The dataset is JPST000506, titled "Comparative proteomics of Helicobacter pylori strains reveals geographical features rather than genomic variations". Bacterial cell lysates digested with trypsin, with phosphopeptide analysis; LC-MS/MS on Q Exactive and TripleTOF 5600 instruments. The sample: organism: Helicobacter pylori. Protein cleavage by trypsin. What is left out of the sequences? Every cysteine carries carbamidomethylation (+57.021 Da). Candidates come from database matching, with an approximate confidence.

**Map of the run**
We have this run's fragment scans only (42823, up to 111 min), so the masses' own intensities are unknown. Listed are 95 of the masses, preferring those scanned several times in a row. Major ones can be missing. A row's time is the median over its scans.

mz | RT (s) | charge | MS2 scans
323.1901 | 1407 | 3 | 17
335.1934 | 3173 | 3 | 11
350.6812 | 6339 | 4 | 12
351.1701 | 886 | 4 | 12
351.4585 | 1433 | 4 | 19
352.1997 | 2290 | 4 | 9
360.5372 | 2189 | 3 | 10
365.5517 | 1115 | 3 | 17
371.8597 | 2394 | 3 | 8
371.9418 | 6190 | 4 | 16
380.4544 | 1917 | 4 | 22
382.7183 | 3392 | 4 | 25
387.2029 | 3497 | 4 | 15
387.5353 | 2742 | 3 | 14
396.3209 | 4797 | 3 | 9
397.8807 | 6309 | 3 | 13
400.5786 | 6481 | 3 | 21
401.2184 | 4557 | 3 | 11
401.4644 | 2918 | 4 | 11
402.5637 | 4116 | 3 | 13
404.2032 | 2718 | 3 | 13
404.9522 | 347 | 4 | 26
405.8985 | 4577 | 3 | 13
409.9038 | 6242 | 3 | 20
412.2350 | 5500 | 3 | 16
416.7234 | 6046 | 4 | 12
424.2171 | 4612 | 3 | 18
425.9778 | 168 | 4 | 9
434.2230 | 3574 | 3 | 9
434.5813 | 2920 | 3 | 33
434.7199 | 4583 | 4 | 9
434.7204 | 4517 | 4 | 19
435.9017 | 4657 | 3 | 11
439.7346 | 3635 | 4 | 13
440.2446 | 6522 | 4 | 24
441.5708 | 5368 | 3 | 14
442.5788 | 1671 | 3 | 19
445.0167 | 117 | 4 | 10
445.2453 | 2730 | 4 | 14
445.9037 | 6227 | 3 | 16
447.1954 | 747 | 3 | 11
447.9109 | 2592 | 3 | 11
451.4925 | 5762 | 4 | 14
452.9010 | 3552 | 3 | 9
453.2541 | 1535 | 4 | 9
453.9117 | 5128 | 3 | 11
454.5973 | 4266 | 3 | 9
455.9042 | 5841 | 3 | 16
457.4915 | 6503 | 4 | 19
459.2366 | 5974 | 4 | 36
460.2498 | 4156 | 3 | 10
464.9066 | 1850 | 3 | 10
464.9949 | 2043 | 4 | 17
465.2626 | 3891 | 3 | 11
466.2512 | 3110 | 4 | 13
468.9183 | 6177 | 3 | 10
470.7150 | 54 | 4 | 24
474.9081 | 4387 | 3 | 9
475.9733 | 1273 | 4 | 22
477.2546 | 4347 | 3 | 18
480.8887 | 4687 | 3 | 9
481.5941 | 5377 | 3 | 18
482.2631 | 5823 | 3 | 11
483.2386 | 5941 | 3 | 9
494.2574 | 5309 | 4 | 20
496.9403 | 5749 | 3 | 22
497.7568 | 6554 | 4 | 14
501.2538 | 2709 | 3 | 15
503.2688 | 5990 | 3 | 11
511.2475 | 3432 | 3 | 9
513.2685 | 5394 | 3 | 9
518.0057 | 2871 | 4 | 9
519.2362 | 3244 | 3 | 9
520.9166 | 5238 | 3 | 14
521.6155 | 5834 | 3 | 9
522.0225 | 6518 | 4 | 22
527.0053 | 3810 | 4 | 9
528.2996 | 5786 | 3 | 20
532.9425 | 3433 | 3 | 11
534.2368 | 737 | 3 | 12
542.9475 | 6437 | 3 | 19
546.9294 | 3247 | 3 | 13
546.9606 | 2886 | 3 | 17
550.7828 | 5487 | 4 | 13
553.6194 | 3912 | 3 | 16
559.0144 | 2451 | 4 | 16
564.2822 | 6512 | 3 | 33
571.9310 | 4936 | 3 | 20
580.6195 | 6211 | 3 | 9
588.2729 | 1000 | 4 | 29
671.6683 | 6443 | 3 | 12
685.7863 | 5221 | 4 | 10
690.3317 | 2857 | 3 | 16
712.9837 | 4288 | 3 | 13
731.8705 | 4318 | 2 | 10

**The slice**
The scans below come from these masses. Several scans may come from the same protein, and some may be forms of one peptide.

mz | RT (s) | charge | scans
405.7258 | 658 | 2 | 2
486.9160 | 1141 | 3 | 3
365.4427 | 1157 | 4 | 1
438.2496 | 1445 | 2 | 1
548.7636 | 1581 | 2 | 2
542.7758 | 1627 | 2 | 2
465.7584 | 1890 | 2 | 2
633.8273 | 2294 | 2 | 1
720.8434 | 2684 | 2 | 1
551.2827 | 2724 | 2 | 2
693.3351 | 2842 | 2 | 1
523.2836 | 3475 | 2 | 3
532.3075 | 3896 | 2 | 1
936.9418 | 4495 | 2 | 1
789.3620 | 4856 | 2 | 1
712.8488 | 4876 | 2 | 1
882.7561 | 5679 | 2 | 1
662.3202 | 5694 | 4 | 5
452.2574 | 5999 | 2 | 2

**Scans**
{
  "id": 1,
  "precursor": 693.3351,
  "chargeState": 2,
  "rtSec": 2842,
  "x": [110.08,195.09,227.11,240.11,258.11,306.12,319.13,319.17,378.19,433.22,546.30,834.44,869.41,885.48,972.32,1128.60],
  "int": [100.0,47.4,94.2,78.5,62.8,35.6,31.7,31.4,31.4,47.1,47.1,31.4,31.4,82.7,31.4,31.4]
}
Candidate peptides: {"EQENPEILNGSR": "strong"}
From: Signal recognition particle protein (ffh, A0AAW8XE50)
Annotated peaks: 319.17 y3+ | 433.22 y4+ | 546.30 y5+ | 885.48 y8+ | 258.11 b2+

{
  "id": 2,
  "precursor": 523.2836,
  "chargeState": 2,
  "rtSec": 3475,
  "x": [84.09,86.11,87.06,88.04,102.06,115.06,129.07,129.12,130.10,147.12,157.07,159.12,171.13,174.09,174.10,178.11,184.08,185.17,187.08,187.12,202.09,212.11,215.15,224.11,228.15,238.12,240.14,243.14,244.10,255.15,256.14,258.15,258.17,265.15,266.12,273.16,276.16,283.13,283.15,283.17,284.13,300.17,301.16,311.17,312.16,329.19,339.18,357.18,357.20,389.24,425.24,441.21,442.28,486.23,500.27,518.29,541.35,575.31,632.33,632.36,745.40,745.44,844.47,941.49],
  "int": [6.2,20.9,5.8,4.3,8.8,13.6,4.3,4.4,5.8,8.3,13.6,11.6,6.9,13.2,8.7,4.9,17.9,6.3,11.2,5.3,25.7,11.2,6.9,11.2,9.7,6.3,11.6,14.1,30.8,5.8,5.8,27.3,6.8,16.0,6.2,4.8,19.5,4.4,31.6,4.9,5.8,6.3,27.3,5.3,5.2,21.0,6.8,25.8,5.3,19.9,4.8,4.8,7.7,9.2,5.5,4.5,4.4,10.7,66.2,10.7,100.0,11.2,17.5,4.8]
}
Candidate peptides: {"NSVLGGEIEK": "very strong"}
From: Chemotaxis protein CheY (AA973_01960, A0A1A9HAR0)
Annotated peaks: 276.16 y2+ | 389.24 y3+ | 518.29 y4+ | 575.31 y5+ | 632.33 y6+ | 745.40 y7+ | 844.47 y8+ | 301.16 b3+ | 500.27 y4-H2O+ | 174.09 a2+ | 273.16 a3+ | 357.18 int. LGGE

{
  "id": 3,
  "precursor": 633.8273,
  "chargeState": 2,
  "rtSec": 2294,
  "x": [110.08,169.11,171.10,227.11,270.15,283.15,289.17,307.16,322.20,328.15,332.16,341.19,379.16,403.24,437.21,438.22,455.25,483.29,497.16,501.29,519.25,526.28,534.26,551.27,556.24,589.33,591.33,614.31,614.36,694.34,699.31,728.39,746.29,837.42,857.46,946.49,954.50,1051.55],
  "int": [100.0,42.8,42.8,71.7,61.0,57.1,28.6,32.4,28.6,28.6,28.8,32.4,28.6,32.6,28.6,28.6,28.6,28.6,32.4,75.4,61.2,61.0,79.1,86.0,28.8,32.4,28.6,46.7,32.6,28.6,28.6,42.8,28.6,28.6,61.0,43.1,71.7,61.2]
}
Candidate peptides: {"NTPPELN[Deamidated]PANAK": "weak", "NTPPELNPAN[Deamidated]AK": "very weak"}
Same sequence; the site is what is uncertain.
From: Beta-lactamase (HG562_03760, A0AAE7P6S6), if the peptide is right
Annotated peaks for the leading candidate: 403.24 y4+ | 728.39 y7+ | 954.50 y9+ | 1051.55 y10+ | 526.28 y10++

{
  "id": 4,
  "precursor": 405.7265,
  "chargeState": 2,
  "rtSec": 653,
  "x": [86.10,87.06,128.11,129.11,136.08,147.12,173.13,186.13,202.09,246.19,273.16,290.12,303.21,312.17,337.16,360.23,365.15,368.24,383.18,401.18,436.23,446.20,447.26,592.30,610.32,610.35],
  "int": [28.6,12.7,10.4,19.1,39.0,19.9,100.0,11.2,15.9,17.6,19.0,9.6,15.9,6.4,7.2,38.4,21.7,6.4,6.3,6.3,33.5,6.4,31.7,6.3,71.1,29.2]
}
Candidate peptides: {"SIYSGGVK": "strong"}
From: Vacuolating cytotoxin autotransporter (vacA, A0A286P1E6)
Annotated peaks: 303.21 y3+ | 360.23 y4+ | 447.26 y5+ | 610.32 y6+

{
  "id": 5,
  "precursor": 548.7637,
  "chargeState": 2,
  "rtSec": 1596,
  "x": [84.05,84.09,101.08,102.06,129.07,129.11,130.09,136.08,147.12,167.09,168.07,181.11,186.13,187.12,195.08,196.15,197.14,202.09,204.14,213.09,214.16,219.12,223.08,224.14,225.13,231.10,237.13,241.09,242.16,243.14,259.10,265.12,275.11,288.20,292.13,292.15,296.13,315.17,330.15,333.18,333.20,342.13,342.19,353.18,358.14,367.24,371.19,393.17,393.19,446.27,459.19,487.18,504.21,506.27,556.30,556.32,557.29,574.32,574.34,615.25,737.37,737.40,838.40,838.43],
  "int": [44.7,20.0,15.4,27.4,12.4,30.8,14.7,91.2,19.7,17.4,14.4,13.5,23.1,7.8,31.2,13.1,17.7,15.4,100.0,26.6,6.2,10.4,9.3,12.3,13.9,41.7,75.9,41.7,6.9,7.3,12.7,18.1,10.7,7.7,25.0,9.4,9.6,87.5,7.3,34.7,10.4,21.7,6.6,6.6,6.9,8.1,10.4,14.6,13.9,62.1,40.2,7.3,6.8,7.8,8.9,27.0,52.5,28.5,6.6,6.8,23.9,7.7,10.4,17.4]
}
Candidate peptides: {"EETYQLEGK": "very strong"}
From: Thiol peroxidase (tpx, Q9ZKE7)
Annotated peaks: 333.18 y3+ | 446.27 y4+ | 574.32 y5+ | 737.37 y6+ | 838.43 y7+ | 259.10 b2+ | 315.17 y3-H2O+ | 556.32 y5-H2O+ | 557.29 y5-NH3+ | 342.13 b3-H2O+ | 353.18 int. QLE-H2O | 371.19 int. QLE | 506.27 int. TYQL

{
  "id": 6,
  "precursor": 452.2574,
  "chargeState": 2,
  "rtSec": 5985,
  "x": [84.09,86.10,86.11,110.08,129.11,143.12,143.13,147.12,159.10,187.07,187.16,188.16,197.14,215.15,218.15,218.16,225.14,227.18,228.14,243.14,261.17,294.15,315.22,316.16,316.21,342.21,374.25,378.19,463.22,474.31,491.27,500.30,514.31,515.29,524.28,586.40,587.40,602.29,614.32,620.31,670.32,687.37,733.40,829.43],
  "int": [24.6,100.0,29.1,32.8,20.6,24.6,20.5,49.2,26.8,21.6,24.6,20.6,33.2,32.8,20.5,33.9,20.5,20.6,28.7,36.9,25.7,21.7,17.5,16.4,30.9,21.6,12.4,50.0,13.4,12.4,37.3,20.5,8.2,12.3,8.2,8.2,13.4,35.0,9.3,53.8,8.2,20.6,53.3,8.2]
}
Candidate peptides: {"GIIELCAK": "very strong"}
From: a variant or close relative of Tyrosine--tRNA ligase (tyrS, P56417)
Annotated peaks: 218.15 y2+ | 491.27 y4+ | 620.31 y5+ | 733.40 y6+ | 143.12 a2+

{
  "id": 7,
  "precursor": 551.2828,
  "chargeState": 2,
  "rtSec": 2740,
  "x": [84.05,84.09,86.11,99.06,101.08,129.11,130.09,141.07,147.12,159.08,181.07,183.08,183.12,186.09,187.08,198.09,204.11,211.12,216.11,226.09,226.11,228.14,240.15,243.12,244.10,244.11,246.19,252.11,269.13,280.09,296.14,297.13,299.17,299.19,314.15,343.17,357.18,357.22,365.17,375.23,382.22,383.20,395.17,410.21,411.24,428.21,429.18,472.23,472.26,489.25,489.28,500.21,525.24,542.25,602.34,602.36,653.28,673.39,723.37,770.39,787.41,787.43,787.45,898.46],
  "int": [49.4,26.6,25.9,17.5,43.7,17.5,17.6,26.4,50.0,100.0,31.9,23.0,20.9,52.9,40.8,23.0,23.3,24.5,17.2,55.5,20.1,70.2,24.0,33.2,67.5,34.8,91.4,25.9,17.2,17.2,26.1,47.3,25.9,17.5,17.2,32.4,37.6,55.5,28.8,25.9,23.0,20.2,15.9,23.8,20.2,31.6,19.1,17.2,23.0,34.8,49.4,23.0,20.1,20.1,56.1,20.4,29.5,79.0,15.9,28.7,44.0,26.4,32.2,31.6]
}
Candidate peptides: {"DAQNALNEVK": "very strong"}
From: a variant or close relative of Putative outer membrane protein (oipA, Q8RNS4)
Annotated peaks: 375.23 y3+ | 489.28 y4+ | 602.36 y5+ | 673.39 y6+ | 787.43 y7+ | 187.08 b2+ | 429.18 b4+ | 500.21 b5+ | 357.22 y3-H2O+ | 472.23 y4-NH3+ | 770.39 y7-NH3+ | 898.46 y8-NH3+ | 297.13 b3-H2O+

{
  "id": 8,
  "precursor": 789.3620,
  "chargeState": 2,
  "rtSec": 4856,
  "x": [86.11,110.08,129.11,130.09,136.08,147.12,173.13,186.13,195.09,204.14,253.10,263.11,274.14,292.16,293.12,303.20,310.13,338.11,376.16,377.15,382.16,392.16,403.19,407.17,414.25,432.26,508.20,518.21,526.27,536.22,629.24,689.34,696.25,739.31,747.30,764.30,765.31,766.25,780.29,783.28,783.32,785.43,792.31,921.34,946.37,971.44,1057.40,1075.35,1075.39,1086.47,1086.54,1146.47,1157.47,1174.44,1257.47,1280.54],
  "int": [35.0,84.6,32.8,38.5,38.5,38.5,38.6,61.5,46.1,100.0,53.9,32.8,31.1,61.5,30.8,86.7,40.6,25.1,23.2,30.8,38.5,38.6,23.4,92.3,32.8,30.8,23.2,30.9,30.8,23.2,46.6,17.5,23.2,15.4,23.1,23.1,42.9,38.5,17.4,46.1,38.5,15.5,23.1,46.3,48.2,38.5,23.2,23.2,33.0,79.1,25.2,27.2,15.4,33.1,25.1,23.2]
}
Candidate peptides: {"VTPGHDFNDYEVGK": "strong"}
From: Valine--tRNA ligase (valS, A0ABD7CD51)
Annotated peaks: 303.20 y3+ | 971.44 y8+ | 1086.47 y9+ | 1280.54 y11+ | 1146.47 b10+

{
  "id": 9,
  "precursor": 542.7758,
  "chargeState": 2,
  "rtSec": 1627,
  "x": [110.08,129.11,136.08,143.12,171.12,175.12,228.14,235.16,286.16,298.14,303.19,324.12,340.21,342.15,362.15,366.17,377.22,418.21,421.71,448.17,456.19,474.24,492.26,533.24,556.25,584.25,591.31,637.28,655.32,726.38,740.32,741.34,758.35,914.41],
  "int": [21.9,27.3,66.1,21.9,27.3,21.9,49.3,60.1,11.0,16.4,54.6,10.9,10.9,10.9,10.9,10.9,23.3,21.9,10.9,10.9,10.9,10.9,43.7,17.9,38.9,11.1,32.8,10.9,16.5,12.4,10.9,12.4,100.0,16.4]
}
Candidate peptides: {"GLGVPQDDQR": "very strong"}
From: Beta-lactamase (HG562_03760, A0AAE7P6S6)
Annotated peaks: 175.12 y1+ | 303.19 y2+ | 418.21 y3+ | 533.24 y4+ | 758.35 y6+ | 171.12 b2+ | 228.14 b3+ | 286.16 y2-NH3+

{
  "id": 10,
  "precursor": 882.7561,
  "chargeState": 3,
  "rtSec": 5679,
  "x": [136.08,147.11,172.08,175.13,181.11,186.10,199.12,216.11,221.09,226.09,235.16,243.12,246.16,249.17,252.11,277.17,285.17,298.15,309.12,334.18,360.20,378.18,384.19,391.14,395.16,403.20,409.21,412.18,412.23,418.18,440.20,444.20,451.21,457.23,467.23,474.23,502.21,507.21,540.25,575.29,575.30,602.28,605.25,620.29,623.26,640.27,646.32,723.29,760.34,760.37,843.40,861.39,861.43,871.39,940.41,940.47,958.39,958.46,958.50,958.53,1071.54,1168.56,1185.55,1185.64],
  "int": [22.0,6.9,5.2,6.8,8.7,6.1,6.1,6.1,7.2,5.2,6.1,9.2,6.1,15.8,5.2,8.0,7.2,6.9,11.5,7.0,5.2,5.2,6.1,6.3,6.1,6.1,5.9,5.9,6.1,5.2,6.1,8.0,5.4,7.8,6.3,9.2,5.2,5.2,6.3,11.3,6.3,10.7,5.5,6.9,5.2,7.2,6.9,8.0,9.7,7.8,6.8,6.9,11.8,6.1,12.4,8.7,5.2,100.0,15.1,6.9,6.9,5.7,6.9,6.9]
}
Candidate peptides: {"YLGNATPAENGGNTTNLPTNATNNAR": "strong"}
From: Vacuolating cytotoxin autotransporter (vacA, A0A286P1E6)
Annotated peaks: 360.20 y3+ | 575.29 y5+ | 646.32 y6+ | 760.37 y7+ | 861.43 y8+ | 958.46 y9+ | 1071.54 y10+ | 1185.55 y24++ | 843.40 y8-H2O+ | 940.47 y9-H2O+ | 1168.56 y11-NH3+

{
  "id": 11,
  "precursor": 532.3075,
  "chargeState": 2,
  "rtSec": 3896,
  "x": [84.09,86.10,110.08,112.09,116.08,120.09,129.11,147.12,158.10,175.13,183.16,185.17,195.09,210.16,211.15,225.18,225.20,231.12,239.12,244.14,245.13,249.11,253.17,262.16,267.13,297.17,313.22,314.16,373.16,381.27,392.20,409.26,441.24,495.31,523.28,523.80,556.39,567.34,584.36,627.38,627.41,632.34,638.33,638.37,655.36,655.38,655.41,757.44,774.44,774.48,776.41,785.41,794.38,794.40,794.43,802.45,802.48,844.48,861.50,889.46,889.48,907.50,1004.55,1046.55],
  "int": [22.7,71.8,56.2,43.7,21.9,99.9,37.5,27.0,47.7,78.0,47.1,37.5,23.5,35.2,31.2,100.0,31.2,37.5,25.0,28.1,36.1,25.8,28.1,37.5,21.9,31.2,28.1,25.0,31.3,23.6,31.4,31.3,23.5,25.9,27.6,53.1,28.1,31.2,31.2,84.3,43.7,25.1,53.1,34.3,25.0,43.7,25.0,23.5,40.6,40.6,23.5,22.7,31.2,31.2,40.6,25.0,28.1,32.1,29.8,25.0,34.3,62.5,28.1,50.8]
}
Candidate peptides: {"RLGVSAAFSR": "very strong"}
From: a variant or close relative of Valine--tRNA ligase (valS, A0ABD7CD51)
Annotated peaks: 262.16 y2+ | 638.33 y6+ | 794.40 y8+ | 907.50 y9+ | 584.36 b6+ | 655.38 b7+ | 802.45 b8+ | 889.48 b9+ | 244.14 y2-H2O+ | 392.20 y3-NH3+ | 776.41 y8-H2O+ | 409.26 b4-NH3+ | 495.31 b5-H2O+ | 638.37 b7-NH3+

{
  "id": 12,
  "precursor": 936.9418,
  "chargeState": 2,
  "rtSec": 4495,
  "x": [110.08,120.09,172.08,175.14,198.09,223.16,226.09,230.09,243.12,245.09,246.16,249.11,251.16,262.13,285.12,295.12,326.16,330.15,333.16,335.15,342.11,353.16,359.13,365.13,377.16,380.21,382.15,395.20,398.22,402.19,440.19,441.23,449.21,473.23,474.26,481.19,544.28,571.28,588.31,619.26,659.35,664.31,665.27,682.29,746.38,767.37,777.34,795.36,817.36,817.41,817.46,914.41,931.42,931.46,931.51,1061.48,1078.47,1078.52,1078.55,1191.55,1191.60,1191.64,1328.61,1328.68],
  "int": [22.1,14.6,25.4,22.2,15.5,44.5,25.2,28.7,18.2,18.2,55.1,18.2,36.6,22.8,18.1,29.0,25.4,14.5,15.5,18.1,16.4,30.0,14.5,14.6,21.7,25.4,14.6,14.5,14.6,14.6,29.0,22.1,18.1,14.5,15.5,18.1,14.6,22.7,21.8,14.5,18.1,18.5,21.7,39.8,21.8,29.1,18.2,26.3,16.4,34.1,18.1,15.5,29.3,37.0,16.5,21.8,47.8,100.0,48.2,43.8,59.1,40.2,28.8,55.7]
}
Candidate peptides: {"NGASSQHLFNASANVEAR": "very strong"}
From: Vacuolating cytotoxin autotransporter (vacA, A0A286P1E6)
Annotated peaks: 246.16 y2+ | 474.26 y4+ | 588.31 y5+ | 659.35 y6+ | 746.38 y7+ | 817.41 y8+ | 931.46 y9+ | 1078.52 y10+ | 1191.60 y11+ | 1328.68 y12+ | 330.15 b4+ | 682.29 b7+ | 795.36 b8+ | 571.28 y5-NH3+ | 665.27 b7-NH3+ | 333.16 int. FNA

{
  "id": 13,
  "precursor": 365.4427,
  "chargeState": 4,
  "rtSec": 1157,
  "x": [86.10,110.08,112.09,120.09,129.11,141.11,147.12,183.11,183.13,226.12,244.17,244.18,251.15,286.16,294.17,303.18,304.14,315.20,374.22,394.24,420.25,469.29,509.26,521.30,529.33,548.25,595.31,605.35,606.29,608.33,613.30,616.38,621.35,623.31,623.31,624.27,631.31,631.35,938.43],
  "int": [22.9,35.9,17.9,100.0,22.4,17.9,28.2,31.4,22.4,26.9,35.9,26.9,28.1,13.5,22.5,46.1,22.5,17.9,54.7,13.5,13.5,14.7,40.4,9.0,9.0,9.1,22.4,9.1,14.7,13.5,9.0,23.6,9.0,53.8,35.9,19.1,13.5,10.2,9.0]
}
Candidate peptides: {"RHTNNIDSFAQR": "strong", "RHTNNINSFAQR at M+1": "very weak"}
The fragments do not clearly separate these candidates.
From: Vacuolating cytotoxin autotransporter (vacA, A0A286P1E6)
Annotated peaks for the leading candidate: 303.18 y2+ | 374.22 y3+ | 608.33 y5+ | 294.17 b2+ | 509.26 b4+ | 623.31 b5+ | 938.43 b8+ | 606.29 b5-NH3+ | 595.31 a5+ | 110.08 imm. H

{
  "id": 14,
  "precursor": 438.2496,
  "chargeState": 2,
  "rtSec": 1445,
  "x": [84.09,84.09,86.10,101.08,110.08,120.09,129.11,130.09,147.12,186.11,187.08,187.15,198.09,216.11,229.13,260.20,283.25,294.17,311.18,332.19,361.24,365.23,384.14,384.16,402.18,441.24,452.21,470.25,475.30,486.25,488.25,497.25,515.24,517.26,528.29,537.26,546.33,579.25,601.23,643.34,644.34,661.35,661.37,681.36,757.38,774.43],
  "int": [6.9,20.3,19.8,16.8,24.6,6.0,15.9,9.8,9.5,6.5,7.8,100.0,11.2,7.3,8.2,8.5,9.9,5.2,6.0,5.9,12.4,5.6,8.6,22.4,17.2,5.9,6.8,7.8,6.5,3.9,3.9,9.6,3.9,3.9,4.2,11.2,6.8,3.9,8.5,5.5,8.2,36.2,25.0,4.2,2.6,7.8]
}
Candidate peptides: {"TLDANTLK": "strong"}
From: Putative outer membrane protein (oipA, Q8RNS4)
Annotated peaks: 361.24 y3+ | 475.30 y4+ | 546.33 y5+ | 661.35 y6+ | 774.43 y7+ | 515.24 b5+ | 643.34 y6-H2O+

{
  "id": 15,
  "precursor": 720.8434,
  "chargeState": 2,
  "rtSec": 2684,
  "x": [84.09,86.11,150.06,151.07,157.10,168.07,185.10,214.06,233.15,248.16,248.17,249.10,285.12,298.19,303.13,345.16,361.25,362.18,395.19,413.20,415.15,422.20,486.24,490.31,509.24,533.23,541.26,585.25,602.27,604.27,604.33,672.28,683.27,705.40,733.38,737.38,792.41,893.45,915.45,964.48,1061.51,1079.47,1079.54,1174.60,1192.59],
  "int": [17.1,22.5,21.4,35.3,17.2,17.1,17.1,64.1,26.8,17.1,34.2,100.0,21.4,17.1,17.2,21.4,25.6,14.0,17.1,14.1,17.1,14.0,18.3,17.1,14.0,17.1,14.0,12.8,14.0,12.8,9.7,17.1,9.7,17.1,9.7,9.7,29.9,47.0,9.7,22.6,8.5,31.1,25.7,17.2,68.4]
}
Candidate peptides: {"TM[Oxidation]IDATSTNEITK": "very strong"}
From: a variant or close relative of Vacuolating cytotoxin autotransporter (vacA, A0A286P1E6)
Annotated peaks: 248.16 y2+ | 361.25 y3+ | 604.33 y5+ | 792.41 y7+ | 893.45 y8+ | 964.48 y9+ | 1079.54 y10+ | 1192.59 y11+ | 362.18 b3+ | 1061.51 y10-H2O+ | 1174.60 y11-H2O+ | 413.20 b4-CH4SO+ | 303.13 int. STN

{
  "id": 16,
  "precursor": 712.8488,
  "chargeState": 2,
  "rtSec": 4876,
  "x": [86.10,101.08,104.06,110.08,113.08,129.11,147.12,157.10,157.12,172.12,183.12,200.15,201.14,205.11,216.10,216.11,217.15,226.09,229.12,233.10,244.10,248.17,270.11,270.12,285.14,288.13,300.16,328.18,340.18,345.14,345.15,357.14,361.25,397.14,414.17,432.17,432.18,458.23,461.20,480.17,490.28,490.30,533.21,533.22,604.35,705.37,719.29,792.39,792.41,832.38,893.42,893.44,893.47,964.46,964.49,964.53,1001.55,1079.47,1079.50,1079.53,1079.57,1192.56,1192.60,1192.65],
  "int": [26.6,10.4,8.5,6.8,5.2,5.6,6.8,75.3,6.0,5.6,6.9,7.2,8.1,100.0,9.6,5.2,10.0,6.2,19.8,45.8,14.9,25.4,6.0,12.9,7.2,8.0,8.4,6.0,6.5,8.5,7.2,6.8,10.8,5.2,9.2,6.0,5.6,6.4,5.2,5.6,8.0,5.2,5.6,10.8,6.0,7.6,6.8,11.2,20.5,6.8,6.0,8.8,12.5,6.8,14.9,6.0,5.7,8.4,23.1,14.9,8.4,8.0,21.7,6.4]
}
Against scan 15, the neutral mass is about 15.99 Da lighter. The peaks in common include scan 15's y3+, y7+, y8+, y9+, y10+ and y11+.
Candidate peptides: {"TMIDATSTNEITK": "strong"}
From: a variant or close relative of Vacuolating cytotoxin autotransporter (vacA, A0A286P1E6)
Annotated peaks: 361.25 y3+ | 490.28 y4+ | 705.37 y6+ | 792.41 y7+ | 893.47 y8+ | 964.49 y9+ | 1079.53 y10+ | 1192.60 y11+ | 461.20 b4+

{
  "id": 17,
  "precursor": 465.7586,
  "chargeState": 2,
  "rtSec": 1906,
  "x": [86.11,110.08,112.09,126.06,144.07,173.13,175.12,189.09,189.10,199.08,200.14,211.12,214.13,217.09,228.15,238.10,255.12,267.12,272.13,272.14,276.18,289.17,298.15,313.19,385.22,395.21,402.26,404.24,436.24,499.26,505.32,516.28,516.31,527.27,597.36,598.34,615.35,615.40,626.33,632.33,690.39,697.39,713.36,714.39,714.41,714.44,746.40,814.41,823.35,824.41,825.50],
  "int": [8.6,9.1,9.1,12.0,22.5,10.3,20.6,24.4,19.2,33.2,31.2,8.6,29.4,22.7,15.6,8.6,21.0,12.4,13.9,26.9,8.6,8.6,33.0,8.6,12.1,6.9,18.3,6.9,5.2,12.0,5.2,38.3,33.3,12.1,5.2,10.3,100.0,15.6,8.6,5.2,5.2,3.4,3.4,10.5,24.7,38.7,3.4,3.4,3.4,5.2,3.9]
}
Candidate peptides: {"DTVVNINR": "strong"}
From: Vacuolating cytotoxin autotransporter (vacA, A0A286P1E6)
Annotated peaks: 289.17 y2+ | 516.28 y4+ | 615.35 y5+ | 714.44 y6+ | 272.13 y2-NH3+ | 385.22 y3-NH3+ | 499.26 y4-NH3+ | 697.39 y6-NH3+ | 298.15 b3-H2O+ | 313.19 int. VVN

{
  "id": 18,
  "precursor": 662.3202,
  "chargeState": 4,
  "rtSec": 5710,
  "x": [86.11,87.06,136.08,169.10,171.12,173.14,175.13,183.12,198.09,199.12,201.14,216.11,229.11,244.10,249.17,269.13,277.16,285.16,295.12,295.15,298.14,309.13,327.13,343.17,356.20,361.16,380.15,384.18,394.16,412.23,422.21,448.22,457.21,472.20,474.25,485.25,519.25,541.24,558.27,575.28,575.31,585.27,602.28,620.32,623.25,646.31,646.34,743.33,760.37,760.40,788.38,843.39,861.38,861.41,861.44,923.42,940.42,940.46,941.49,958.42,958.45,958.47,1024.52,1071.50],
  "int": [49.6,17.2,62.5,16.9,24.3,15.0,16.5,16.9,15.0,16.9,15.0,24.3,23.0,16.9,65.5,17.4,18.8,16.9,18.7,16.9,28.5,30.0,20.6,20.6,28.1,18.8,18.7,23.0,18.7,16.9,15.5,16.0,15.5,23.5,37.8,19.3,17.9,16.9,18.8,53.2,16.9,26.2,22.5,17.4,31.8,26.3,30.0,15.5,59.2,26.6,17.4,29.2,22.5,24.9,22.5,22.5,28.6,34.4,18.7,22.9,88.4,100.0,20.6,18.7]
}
The same neutral mass as scan 10, in a different charge state. Recurring here: that scan's y5+, y7+, y8+ and y9+.
Candidate peptides: {"YLGNATPAENGGNTTNLPTNATNNAR": "strong"}
From: Vacuolating cytotoxin autotransporter (vacA, A0A286P1E6)
Annotated peaks: 474.25 y4+ | 575.28 y5+ | 646.34 y6+ | 760.37 y7+ | 861.41 y8+ | 958.47 y9+ | 277.16 b2+ | 448.22 b4+ | 519.25 b5+ | 788.38 b8+ | 343.17 y3-NH3+ | 457.21 y4-NH3+ | 229.11 y4-NH3++ | 558.27 y5-NH3+ | 843.39 y8-H2O+ | 422.21 y8-H2O++ | 940.46 y9-H2O+ | 760.40 a8+ | 298.14 int. PAE

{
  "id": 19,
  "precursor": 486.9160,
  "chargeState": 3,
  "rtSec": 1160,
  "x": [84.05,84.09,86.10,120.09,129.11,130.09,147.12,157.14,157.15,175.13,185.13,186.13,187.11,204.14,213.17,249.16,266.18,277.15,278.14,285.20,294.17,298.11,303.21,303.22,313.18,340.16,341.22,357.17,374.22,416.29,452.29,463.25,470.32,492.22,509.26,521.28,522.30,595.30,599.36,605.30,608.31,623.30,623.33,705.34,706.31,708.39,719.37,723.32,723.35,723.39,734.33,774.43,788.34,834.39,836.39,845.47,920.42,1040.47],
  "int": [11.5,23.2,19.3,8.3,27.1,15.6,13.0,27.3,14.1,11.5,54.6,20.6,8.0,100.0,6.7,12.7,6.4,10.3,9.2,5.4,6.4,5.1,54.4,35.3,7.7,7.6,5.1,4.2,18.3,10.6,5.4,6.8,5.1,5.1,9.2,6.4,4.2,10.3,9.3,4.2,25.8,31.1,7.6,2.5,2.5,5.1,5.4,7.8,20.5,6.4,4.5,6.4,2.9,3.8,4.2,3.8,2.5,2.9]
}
The same neutral mass as scan 13, at another charge and at about the same time. The peaks in common include scan 13's b2+, b4+, b5+, y3+ and y5+.
Candidate peptides: {"RHTNNIDSFAQR": "very strong"}
From: Vacuolating cytotoxin autotransporter (vacA, A0A286P1E6)
Annotated peaks: 374.22 y3+ | 521.28 y4+ | 608.31 y5+ | 723.35 y6+ | 294.17 b2+ | 509.26 b4+ | 623.30 b5+ | 705.34 y6-H2O+ | 706.31 y6-NH3+ | 492.22 b4-NH3+ | 605.30 b5-H2O+ | 719.37 b6-NH3+ | 834.39 b7-NH3+ | 920.42 b8-H2O+ | 595.30 a5+

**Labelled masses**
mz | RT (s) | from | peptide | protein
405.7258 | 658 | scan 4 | SIYSGGVK | vacA
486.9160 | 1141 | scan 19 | RHTNNIDSFAQR | vacA
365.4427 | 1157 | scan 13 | RHTNNIDSFAQR | vacA
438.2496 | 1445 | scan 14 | TLDANTLK | oipA
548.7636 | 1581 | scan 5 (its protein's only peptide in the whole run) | EETYQLEGK | tpx (rests on one peptide)
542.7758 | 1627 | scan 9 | GLGVPQDDQR | Beta-lactamase (A0AAE7P6S6)
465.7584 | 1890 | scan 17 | DTVVNINR | vacA
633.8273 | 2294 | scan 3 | NTPPELN[Deamidated]PANAK (only a guess) | Beta-lactamase (A0AAE7P6S6), if the peptide is right
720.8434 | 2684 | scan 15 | TM[Oxidation]IDATSTNEITK | a variant or close relative of vacA
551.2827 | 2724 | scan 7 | DAQNALNEVK | a variant or close relative of oipA
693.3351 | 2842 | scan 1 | EQENPEILNGSR | ffh
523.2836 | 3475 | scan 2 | NSVLGGEIEK | Chemotaxis protein CheY (A0A1A9HAR0)
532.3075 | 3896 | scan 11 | RLGVSAAFSR | a variant or close relative of valS
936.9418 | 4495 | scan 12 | NGASSQHLFNASANVEAR | vacA
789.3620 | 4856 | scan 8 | VTPGHDFNDYEVGK | valS
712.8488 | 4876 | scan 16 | TMIDATSTNEITK | a variant or close relative of vacA
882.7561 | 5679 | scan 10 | YLGNATPAENGGNTTNLPTNATNNAR | vacA
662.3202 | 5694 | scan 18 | YLGNATPAENGGNTTNLPTNATNNAR | vacA
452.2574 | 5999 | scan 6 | GIIELCAK | a variant or close relative of tyrS

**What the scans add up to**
- Scans 4, 10, 12, 13, 15, 16, 17, 18 and 19: 6 peptides of Vacuolating cytotoxin autotransporter (vacA, A0A286P1E6) or of its close relatives.
- Scans 7 and 14: 2 peptides of Putative outer membrane protein (oipA, Q8RNS4) or of its close relatives.
- Scans 8 and 11: 2 peptides of Valine--tRNA ligase (valS, A0ABD7CD51) or of its close relatives.